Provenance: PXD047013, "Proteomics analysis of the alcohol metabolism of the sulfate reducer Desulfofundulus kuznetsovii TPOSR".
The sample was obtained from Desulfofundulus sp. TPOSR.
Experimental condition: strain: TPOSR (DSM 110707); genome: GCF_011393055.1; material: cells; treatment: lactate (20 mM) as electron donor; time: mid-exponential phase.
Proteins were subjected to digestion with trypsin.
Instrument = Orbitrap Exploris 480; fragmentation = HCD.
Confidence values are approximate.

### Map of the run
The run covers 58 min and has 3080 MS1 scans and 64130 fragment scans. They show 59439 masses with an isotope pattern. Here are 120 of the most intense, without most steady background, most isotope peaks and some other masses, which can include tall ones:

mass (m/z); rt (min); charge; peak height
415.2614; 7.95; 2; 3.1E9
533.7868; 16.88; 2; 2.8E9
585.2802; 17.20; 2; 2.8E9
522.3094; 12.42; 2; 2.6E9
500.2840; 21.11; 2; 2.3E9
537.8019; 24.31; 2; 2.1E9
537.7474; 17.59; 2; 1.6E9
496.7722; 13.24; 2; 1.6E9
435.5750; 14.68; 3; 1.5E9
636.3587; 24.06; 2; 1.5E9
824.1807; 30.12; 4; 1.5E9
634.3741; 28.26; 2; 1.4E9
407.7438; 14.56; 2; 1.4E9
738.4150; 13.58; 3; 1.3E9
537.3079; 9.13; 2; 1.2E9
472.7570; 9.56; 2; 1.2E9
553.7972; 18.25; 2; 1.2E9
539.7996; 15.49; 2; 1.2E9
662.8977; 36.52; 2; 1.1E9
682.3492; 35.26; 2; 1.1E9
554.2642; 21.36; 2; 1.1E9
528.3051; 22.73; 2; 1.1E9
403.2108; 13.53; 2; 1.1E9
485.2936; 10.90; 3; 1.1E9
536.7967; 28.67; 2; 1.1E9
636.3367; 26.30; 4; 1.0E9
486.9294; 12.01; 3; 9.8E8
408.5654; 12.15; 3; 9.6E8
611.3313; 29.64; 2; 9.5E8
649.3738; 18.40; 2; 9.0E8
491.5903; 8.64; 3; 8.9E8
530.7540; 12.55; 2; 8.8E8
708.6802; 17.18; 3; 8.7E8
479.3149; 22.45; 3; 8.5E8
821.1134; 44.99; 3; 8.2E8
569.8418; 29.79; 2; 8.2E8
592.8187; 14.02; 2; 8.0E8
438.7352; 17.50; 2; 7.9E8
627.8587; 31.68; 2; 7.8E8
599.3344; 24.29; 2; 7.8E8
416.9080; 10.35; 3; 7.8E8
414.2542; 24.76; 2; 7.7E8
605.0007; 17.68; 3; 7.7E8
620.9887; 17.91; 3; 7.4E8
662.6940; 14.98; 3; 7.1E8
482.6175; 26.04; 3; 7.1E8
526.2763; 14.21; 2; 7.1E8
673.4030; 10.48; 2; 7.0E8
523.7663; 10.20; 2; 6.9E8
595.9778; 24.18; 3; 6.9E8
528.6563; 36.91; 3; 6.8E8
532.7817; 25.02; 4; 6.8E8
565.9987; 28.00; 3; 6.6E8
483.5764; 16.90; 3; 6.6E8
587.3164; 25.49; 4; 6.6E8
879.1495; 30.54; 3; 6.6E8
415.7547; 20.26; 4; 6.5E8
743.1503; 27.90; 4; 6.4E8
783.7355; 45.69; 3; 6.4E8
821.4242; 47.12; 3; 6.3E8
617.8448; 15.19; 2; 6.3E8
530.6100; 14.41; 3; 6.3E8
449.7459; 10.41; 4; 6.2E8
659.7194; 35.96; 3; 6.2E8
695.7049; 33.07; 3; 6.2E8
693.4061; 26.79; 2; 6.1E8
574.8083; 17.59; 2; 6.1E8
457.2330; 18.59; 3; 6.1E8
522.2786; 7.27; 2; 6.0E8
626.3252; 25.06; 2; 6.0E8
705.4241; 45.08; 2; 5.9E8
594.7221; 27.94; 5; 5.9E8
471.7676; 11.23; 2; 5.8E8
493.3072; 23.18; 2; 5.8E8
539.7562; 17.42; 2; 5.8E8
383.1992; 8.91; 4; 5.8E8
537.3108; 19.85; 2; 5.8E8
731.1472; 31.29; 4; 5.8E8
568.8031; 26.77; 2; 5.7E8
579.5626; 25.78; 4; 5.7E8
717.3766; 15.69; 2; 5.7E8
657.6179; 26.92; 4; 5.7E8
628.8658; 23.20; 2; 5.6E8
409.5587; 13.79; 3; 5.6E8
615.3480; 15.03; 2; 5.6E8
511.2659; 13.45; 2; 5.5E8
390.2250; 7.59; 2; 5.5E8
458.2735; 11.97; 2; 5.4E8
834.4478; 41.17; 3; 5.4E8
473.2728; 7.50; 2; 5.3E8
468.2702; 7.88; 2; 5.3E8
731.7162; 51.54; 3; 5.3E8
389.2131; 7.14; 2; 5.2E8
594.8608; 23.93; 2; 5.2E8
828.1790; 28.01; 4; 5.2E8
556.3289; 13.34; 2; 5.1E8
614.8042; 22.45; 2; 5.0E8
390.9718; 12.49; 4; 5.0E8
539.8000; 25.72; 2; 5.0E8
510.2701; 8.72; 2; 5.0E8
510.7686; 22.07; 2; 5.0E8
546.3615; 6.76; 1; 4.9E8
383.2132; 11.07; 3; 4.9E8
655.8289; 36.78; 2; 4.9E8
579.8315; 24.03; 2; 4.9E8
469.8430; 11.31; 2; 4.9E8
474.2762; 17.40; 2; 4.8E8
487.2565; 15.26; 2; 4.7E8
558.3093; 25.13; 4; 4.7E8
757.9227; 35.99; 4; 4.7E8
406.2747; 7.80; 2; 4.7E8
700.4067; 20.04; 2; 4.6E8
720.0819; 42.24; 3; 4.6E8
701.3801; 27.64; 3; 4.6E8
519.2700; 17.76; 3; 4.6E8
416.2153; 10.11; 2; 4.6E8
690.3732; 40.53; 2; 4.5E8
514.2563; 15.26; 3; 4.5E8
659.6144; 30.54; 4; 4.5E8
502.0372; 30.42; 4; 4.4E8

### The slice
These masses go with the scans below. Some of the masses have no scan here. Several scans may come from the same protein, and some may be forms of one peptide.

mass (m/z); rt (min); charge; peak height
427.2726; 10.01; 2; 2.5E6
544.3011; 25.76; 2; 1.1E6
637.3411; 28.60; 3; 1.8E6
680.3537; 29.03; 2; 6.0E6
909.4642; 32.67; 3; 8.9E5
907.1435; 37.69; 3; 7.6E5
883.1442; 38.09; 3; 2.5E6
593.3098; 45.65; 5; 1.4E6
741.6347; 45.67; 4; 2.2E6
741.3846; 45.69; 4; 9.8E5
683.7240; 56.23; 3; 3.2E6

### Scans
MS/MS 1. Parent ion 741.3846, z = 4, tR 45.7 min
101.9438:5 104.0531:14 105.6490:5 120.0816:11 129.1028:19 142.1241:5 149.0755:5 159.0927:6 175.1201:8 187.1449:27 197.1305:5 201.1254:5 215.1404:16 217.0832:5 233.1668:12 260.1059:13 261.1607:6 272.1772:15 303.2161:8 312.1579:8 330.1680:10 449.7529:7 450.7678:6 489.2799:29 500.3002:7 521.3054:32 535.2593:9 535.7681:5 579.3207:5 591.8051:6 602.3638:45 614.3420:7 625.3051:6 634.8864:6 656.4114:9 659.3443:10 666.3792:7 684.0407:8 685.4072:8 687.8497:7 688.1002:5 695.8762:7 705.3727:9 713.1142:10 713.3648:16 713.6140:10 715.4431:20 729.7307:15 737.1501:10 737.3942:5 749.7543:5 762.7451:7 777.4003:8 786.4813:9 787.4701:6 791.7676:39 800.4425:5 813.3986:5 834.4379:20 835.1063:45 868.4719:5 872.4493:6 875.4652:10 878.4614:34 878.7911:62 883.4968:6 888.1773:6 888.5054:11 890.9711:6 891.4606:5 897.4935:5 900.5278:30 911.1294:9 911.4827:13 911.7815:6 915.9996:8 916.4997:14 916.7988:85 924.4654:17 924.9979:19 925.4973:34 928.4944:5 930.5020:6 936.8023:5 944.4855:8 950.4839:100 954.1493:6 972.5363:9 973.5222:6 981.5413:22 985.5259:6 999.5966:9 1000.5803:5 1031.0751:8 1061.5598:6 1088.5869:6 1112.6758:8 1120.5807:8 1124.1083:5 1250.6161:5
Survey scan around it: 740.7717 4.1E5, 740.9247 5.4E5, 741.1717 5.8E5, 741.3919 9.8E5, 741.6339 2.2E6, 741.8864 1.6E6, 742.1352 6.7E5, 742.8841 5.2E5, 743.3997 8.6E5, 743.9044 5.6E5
Proposed peptides:
1. ITDMESVHRLINYYADQGLMLARPR 0.99
From: Amino-acid N-acetyltransferase (SAMN02745219_02502, A0A1M6J4G6, Desulfofundulus thermosubterraneus)
Assigned peaks:
imm. M 104.0531
y1 175.1201
a2 187.1449
b2-18 197.1305
b2 215.1404
y2 272.1772
b3-18 312.1579
b3 330.1680
y9^2 521.3054
b9^2 535.2593
b10^2 591.8051
y11^2 614.3420
y17^3 684.0407
y23^4 687.8497
y23^4 isotope 688.1002
y12^2 695.8762
b12^2 705.3727
y24^4 713.1142
y24^4 isotope 713.3648
y24^4 2nd isotope 713.6140
y18^3 729.7307
y19^3 762.7451
y13^2 777.4003
y20^3 791.7676
y14^2 834.4379
y22^3 878.4614
y22^3 isotope 878.7911
y15^2 890.9711
y23^3 916.7988
y24^3 950.4839

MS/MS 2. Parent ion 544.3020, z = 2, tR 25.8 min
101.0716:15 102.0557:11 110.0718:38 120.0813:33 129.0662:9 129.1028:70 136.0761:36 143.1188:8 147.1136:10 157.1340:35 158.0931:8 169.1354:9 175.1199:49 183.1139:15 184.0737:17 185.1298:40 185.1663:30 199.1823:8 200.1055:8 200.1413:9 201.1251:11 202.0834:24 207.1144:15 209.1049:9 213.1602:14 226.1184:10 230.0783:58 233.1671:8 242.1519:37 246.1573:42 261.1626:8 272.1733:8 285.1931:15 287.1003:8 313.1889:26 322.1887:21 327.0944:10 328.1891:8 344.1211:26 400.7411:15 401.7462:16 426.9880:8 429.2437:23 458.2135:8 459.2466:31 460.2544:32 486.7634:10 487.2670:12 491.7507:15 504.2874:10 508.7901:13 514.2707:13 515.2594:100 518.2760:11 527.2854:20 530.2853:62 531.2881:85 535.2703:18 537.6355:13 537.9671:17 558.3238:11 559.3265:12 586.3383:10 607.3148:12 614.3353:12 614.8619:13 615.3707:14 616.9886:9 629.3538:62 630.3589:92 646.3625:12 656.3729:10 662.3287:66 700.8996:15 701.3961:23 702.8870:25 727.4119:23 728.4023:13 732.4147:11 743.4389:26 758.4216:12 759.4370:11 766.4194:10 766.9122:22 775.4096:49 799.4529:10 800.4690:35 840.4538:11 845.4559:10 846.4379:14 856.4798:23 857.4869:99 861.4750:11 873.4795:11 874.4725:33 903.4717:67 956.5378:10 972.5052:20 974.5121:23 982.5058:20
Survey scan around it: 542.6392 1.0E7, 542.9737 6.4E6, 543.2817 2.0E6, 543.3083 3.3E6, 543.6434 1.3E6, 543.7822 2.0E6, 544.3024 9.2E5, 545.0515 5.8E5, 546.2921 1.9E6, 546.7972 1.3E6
Proposed peptides:
1. LAGALME[Methyl]VGGR 0.85
From: Polysaccharide pyruvyl transferase CsaB (SAMN02745219_02175, A0A1M6I1L0, Desulfofundulus thermosubterraneus)
Assigned peaks:
a2 157.1340
y1-17 158.0931
y1 175.1199
b2 185.1298
internal AGA 200.1055
b3 242.1519
a4 285.1931
b4 313.1889
y5-17 514.2707
y5 531.2881
y6 662.3287
y7 775.4096
b8 799.4529
y8 846.4379
y9 903.4717
y10 974.5121

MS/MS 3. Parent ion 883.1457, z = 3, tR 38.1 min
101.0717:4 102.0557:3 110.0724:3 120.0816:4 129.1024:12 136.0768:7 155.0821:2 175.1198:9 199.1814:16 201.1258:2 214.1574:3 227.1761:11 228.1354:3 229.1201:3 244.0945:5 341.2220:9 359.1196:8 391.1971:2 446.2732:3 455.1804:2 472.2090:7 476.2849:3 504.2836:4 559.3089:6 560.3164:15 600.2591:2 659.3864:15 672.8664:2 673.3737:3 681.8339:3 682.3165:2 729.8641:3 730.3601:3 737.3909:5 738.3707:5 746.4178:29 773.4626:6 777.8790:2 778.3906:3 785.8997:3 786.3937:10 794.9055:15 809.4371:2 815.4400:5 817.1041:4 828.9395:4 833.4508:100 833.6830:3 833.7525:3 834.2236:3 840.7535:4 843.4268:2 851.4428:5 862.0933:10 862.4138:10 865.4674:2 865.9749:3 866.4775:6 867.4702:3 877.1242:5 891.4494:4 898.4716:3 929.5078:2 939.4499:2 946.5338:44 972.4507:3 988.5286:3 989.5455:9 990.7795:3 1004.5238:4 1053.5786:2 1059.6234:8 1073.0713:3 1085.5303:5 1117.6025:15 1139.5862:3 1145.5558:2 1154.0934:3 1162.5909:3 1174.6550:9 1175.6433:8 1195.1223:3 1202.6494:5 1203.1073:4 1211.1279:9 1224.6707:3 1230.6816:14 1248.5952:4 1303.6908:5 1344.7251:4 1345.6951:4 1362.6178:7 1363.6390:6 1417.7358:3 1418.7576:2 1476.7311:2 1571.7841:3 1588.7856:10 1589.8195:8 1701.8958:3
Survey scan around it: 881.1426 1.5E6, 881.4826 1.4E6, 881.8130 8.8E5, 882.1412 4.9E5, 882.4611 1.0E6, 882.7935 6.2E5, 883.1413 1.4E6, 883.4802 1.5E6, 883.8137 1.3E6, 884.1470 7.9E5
Proposed peptides:
1. LLNYLRSEQLNEDLISSVNTAVR 0.99
From: DUF445 domain-containing protein (SAMN02745219_01393, A0A1M6F7N8, Desulfofundulus thermosubterraneus)
Assigned peaks:
imm. Q 101.0717
imm. E 102.0557
imm. Y 136.0768
y1 175.1198
a2 199.1814
internal IS 201.1258
b2 227.1761
internal LN 228.1354
internal DL 229.1201
internal NE 244.0945
b3 341.2220
internal NED 359.1196
internal LNY 391.1971
y4 446.2732
internal LNED 472.2090
a4 476.2849
b4 504.2836
b9^2 559.3089
y5 560.3164
y6 659.3864
b11^2 672.8664
b11^2 isotope 673.3737
b12^2 737.3909
y7 746.4178
b6 773.4626
b13-18^2 785.8997
b13-17^2 786.3937
b13^2 794.9055
y8-18 815.4400
y8 833.4508
b14^2 851.4428
y9-17 929.5078
y9 946.5338
b8 989.5455
y10 1059.6234
b9 1117.6025
y11 1174.6550
y21^2 1211.1279
b10 1230.6816
y12 1303.6908
b11 1344.7251
y13 1417.7358
b13-17 1571.7841
b14 1701.8958

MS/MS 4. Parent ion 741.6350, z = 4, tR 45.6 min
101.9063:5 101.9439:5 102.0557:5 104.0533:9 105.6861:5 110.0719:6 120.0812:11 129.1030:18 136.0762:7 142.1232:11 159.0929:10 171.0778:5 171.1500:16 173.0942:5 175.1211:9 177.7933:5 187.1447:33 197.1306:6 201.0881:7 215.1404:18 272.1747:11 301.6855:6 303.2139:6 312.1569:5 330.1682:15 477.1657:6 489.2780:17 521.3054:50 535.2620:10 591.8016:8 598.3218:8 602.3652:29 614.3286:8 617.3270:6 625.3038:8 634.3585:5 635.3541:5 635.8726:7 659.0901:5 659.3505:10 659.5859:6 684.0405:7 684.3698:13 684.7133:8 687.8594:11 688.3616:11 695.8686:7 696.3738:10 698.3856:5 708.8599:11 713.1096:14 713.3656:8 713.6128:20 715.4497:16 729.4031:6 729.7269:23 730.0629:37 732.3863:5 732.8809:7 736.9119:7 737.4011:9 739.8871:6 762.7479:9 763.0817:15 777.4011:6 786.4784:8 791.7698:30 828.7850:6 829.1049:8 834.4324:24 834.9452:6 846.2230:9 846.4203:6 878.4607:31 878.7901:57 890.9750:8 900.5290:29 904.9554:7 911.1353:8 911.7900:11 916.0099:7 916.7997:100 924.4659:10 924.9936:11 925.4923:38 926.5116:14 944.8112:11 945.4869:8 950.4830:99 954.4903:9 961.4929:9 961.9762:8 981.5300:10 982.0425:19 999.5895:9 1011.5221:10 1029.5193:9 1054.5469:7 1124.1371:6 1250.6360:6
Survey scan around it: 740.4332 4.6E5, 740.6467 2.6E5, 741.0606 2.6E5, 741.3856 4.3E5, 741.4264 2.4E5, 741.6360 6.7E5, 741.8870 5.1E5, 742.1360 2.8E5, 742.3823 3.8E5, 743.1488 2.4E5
Proposed peptides:
1. ITDMESVHRLINYYADQGLMLARPR as its M+1 isotope 0.99
From: Amino-acid N-acetyltransferase (SAMN02745219_02502, A0A1M6J4G6, Desulfofundulus thermosubterraneus)
Assigned peaks:
imm. E 102.0557
imm. M 104.0533
imm. H 110.0719
imm. Y 136.0762
y1 175.1211
a2 187.1447
b2-18 197.1306
b2 215.1404
y2 272.1747
b3-18 312.1569
b3 330.1682
internal TDME 477.1657
y9^2 521.3054
b9^2 535.2620
b10^2 591.8016
y11^2 614.3286
y17^3 684.0405
y17^3 isotope 684.3698
y12^2 695.8686
b12-18^2 696.3738
y24^4 713.1096
y24^4 isotope 713.3656
y24^4 2nd isotope 713.6128
y18^3 729.7269
y18^3 isotope 730.0629
y19^3 762.7479
y19^3 isotope 763.0817
y13^2 777.4011
y20^3 791.7698
y14^2 834.4324
y22^3 878.4607
y22^3 isotope 878.7901
y15^2 890.9750
y23^3 916.7997
y24^3 950.4830

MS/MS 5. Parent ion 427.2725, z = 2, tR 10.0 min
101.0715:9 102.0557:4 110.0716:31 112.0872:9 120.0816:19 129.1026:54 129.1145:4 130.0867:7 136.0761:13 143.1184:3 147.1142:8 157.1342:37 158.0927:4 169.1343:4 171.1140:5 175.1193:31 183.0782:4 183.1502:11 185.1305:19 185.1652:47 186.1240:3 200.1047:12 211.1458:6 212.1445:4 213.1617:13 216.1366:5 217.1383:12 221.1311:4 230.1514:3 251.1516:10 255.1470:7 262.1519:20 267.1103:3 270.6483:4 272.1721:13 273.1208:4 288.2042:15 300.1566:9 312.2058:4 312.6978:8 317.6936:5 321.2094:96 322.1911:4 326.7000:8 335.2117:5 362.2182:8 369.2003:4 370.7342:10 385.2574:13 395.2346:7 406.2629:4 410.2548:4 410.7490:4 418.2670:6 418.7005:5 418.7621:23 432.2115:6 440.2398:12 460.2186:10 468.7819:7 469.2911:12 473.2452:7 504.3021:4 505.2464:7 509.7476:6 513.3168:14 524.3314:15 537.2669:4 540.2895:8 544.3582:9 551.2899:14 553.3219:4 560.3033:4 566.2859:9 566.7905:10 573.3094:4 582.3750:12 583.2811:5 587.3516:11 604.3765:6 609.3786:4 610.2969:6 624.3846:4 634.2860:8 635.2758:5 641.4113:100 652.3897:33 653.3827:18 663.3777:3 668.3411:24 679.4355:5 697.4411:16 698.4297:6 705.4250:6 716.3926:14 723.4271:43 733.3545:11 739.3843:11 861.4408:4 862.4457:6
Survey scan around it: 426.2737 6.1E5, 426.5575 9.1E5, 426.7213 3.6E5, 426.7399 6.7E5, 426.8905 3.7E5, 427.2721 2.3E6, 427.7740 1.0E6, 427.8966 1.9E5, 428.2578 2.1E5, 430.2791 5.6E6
Proposed peptides:
1. LAQRLPR 0.70
From: Tyrosine recombinase XerD (xerD, A0A1M6I806, Desulfofundulus thermosubterraneus), if the peptide is right
Assigned peaks:
imm. Q 101.0715
imm. R-17 112.0872
imm. R 129.1145
a2 157.1342
y1-17 158.0927
y1 175.1193
b2 185.1305
y2-17 255.1470
y2 272.1721
y5-17^2 326.7000
y5^2 335.2117
y6-17^2 362.2182
y6^2 370.7342
y3 385.2574
parent-18^2 418.2670
parent-17^2 418.7621
b4 469.2911
y4-17 524.3314
b5 582.3750
y5-17 652.3897
b6 679.4355
y6-17 723.4271

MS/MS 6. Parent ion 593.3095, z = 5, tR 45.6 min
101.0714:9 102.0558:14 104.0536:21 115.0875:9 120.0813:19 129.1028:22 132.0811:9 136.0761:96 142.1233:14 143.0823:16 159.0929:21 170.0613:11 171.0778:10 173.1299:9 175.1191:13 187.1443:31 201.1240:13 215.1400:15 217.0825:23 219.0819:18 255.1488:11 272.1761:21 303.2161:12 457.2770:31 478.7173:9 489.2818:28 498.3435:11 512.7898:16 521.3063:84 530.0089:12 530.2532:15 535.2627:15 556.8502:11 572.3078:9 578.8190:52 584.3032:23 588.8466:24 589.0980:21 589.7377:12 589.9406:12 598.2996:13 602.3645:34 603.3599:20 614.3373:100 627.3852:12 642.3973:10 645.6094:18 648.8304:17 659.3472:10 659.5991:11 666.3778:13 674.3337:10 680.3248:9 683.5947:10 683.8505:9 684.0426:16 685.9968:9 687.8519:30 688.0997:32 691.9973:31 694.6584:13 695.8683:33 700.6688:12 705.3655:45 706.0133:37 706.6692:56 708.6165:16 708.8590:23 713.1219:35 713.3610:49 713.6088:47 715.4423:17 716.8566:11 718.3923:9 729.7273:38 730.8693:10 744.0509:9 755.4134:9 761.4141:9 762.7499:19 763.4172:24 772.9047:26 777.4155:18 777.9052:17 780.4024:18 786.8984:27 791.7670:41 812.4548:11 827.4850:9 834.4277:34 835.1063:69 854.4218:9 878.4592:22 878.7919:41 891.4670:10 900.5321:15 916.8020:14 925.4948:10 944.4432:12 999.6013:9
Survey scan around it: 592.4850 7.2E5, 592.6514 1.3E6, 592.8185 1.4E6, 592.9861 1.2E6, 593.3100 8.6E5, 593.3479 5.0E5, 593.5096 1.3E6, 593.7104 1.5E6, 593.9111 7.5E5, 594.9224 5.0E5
Same neutral mass as scan 1, at another charge and at about the same time. The peaks in common include scan 1's y12^2, y14^2, y17^3, y18^3, y19^3, y20^3, y22^3 and y23^3.
Proposed peptides:
1. ITDMESVHRLINYYADQGLMLARPR 0.99
From: Amino-acid N-acetyltransferase (SAMN02745219_02502, A0A1M6J4G6, Desulfofundulus thermosubterraneus)
Assigned peaks:
imm. Q 101.0714
imm. E 102.0558
imm. M 104.0536
imm. Y 136.0761
y1 175.1191
a2 187.1443
b2 215.1400
y2-17 255.1488
y2 272.1761
y8^2 457.2770
y9-17^2 512.7898
y9^2 521.3063
b9^2 535.2627
y10^2 578.8190
y11^2 614.3373
y17^3 684.0426
y12^2 695.8683
b12^2 705.3655
y18^3 729.7273
y19^3 762.7499
b13-18^2 777.9052
b13^2 786.8984
y20^3 791.7670
y14^2 834.4277
y22^3 878.4592
y22^3 isotope 878.7919
y23^3 916.8020

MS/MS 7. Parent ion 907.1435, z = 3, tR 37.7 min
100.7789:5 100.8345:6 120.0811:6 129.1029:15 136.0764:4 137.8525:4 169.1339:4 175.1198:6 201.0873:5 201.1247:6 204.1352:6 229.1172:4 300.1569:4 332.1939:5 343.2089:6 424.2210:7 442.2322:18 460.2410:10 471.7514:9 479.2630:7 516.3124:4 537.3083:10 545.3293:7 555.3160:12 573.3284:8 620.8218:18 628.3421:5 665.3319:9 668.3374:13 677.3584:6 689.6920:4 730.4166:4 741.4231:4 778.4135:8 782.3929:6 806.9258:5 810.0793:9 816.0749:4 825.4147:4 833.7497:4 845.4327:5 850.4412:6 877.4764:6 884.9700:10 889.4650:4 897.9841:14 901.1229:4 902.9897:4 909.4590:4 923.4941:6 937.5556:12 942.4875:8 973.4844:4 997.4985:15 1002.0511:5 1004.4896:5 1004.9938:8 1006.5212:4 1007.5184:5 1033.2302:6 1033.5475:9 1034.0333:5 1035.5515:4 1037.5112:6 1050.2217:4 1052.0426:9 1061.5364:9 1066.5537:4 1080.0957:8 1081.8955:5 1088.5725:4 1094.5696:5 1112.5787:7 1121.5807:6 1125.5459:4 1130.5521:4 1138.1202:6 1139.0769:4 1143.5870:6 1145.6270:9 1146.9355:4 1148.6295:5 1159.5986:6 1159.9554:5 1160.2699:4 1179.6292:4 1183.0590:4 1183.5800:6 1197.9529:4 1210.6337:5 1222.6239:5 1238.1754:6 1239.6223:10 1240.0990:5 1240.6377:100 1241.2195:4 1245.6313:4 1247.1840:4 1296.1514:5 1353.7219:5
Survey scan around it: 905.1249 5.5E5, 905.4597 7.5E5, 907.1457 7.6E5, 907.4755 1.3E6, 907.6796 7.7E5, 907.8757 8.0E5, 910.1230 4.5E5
Proposed peptides:
1. DLAEMGVTRPPVEVTADPVLGLDPAR as its M+1 isotope 0.90
From: Polysaccharide pyruvyl transferase CsaB (SAMN02745219_02175, A0A1M6I1L0, Desulfofundulus thermosubterraneus)
Assigned peaks:
y1 175.1198
a2 201.1247
b2 229.1172
b3 300.1569
y3 343.2089
y6 628.3421
y7 741.4231
b16-17^2 825.4147
parent-17^3 901.1229
y9 937.5556
b9 973.4844
y19^2 1002.0511
y10-17 1035.5515
b20-17^2 1037.5112
y21^2 1080.0957
y22^2 1145.6270
y24^2 1245.6313

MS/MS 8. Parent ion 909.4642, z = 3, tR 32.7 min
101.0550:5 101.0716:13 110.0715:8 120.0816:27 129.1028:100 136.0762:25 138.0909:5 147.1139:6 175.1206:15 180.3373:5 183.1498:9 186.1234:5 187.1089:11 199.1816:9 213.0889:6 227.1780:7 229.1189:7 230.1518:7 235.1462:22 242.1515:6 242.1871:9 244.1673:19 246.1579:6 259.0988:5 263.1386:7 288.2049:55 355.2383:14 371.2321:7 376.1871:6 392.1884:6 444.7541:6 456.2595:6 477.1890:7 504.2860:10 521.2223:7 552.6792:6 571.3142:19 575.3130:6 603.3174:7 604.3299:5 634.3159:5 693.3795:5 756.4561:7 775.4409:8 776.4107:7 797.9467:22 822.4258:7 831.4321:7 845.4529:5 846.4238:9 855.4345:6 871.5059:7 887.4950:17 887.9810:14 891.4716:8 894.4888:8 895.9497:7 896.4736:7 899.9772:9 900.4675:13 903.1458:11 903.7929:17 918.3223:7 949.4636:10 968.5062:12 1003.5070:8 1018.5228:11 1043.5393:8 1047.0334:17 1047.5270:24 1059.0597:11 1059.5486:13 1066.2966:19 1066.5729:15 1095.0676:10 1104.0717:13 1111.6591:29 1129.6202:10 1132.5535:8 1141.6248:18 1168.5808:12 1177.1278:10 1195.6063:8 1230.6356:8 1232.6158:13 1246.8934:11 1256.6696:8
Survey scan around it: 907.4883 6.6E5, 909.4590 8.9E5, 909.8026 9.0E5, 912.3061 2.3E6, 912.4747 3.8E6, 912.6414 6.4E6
Proposed peptides: none found

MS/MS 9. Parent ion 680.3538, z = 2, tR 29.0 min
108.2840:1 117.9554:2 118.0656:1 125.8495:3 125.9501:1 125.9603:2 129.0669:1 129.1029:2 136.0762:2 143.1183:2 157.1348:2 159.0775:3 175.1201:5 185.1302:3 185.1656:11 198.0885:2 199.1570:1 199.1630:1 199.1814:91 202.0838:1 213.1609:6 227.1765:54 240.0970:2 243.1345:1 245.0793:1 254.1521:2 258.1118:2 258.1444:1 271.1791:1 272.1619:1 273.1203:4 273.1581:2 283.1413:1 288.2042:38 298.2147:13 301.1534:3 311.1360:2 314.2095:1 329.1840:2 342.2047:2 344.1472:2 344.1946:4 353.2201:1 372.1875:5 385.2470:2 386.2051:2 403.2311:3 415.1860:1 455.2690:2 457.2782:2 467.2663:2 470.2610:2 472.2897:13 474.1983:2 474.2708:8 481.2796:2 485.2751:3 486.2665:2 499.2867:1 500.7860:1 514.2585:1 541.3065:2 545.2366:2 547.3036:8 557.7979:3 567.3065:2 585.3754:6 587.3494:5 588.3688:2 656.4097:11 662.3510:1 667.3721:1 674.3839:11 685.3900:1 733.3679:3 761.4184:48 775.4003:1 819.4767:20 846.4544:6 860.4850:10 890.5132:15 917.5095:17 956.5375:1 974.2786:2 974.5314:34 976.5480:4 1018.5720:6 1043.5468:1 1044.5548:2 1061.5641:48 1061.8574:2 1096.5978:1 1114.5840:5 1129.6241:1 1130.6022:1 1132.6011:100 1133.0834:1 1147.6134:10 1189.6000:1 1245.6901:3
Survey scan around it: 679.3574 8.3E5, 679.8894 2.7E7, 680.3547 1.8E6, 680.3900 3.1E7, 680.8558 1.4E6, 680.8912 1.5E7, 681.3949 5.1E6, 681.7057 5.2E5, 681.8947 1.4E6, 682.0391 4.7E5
Proposed peptides:
1. AVDEVLADPAGFR 0.90
From: Polysaccharide pyruvyl transferase CsaB (SAMN02745219_02175, A0A1M6I1L0, Desulfofundulus thermosubterraneus)
Assigned peaks:
a2 143.1183
y1 175.1201
a3 258.1444
b4 415.1860
b5 514.2585
y5 547.3036
y7 733.3679
y8 846.4544
y11 1189.6000
Likely interfering peptide: IIASGGVSSLADLR (2+, m/z 679.89): b2 227.1765, y2 288.2042, b3 298.2147, b4 385.2470, y3 403.2311, y4 474.2708, b8 685.3900, y7 761.4184, y9 917.5095, y10 974.5314, y11 1061.5641, y12 1132.6011, y13 1245.6901

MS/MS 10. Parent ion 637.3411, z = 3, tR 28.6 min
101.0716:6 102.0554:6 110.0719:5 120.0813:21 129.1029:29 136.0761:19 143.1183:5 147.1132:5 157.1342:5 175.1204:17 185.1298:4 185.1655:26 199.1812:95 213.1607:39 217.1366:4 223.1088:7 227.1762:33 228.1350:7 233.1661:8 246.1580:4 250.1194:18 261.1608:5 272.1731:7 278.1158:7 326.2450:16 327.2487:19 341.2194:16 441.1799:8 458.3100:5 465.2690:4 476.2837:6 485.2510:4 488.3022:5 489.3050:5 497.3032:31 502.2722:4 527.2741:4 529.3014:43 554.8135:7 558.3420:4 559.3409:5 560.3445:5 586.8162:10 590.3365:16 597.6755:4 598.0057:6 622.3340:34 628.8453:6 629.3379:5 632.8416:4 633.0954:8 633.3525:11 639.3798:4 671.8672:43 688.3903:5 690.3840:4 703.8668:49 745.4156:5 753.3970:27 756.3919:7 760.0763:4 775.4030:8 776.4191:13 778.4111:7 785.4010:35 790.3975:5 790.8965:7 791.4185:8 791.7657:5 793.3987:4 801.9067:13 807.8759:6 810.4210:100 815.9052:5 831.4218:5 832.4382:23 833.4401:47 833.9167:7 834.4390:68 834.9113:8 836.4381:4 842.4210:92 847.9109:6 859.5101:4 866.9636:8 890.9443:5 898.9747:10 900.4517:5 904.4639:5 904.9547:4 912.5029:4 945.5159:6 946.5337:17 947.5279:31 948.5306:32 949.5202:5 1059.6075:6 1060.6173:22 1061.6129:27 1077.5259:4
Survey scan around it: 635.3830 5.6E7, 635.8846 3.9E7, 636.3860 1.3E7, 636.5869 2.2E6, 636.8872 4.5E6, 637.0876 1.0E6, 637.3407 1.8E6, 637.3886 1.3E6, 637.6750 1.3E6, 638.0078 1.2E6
Proposed peptides:
1. LINYYADQGLM[Oxidation]LARPR 0.99
From: Amino-acid N-acetyltransferase (SAMN02745219_02502, A0A1M6J4G6, Desulfofundulus thermosubterraneus)
Assigned peaks:
imm. Q 101.0716
imm. Y 136.0761
y1 175.1204
a2 199.1812
b2 227.1762
y2 272.1731
b3 341.2194
internal NYY 441.1799
y8^2 465.2690
y9-64^2 497.3032
y9^2 529.3014
y10-64^2 554.8135
y10^2 586.8162
y11-64^2 590.3365
y11^2 622.3340
y12-64^2 671.8672
y12^2 703.8668
y13-64^2 753.3970
y13^2 785.4010
y14-64^2 810.4210
y14^2 842.4210

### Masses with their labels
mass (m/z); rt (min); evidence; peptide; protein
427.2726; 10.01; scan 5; LAQRLPR (uncertain); xerD, if the peptide is right
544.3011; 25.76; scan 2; LAGALME[Methyl]VGGR; Polysaccharide pyruvyl transferase CsaB (A0A1M6I1L0)
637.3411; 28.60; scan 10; LINYYADQGLM[Oxidation]LARPR; Amino-acid N-acetyltransferase (A0A1M6J4G6)
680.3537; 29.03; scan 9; AVDEVLADPAGFR; Polysaccharide pyruvyl transferase CsaB (A0A1M6I1L0)
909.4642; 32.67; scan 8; unknown; -
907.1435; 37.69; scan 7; DLAEMGVTRPPVEVTADPVLGLDPAR as its M+1 isotope; Polysaccharide pyruvyl transferase CsaB (A0A1M6I1L0)
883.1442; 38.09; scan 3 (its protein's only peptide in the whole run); LLNYLRSEQLNEDLISSVNTAVR; DUF445 domain-containing protein (A0A1M6F7N8) (rests on one peptide)
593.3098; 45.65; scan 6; ITDMESVHRLINYYADQGLMLARPR; Amino-acid N-acetyltransferase (A0A1M6J4G6)
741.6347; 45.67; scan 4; ITDMESVHRLINYYADQGLMLARPR as its M+1 isotope; Amino-acid N-acetyltransferase (A0A1M6J4G6)
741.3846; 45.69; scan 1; ITDMESVHRLINYYADQGLMLARPR; Amino-acid N-acetyltransferase (A0A1M6J4G6)
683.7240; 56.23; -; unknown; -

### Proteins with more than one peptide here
- Scans 1, 4, 6 and 10: 2 peptides of Amino-acid N-acetyltransferase (SAMN02745219_02502, A0A1M6J4G6, Desulfofundulus thermosubterraneus). These scans cover residues 8-32 of its 155 residues.
- Scans 2, 7 and 9: 3 peptides of Polysaccharide pyruvyl transferase CsaB (SAMN02745219_02175, A0A1M6I1L0, Desulfofundulus thermosubterraneus). These scans cover residues 152-177, 368-380 and 400-410 of its 418 residues.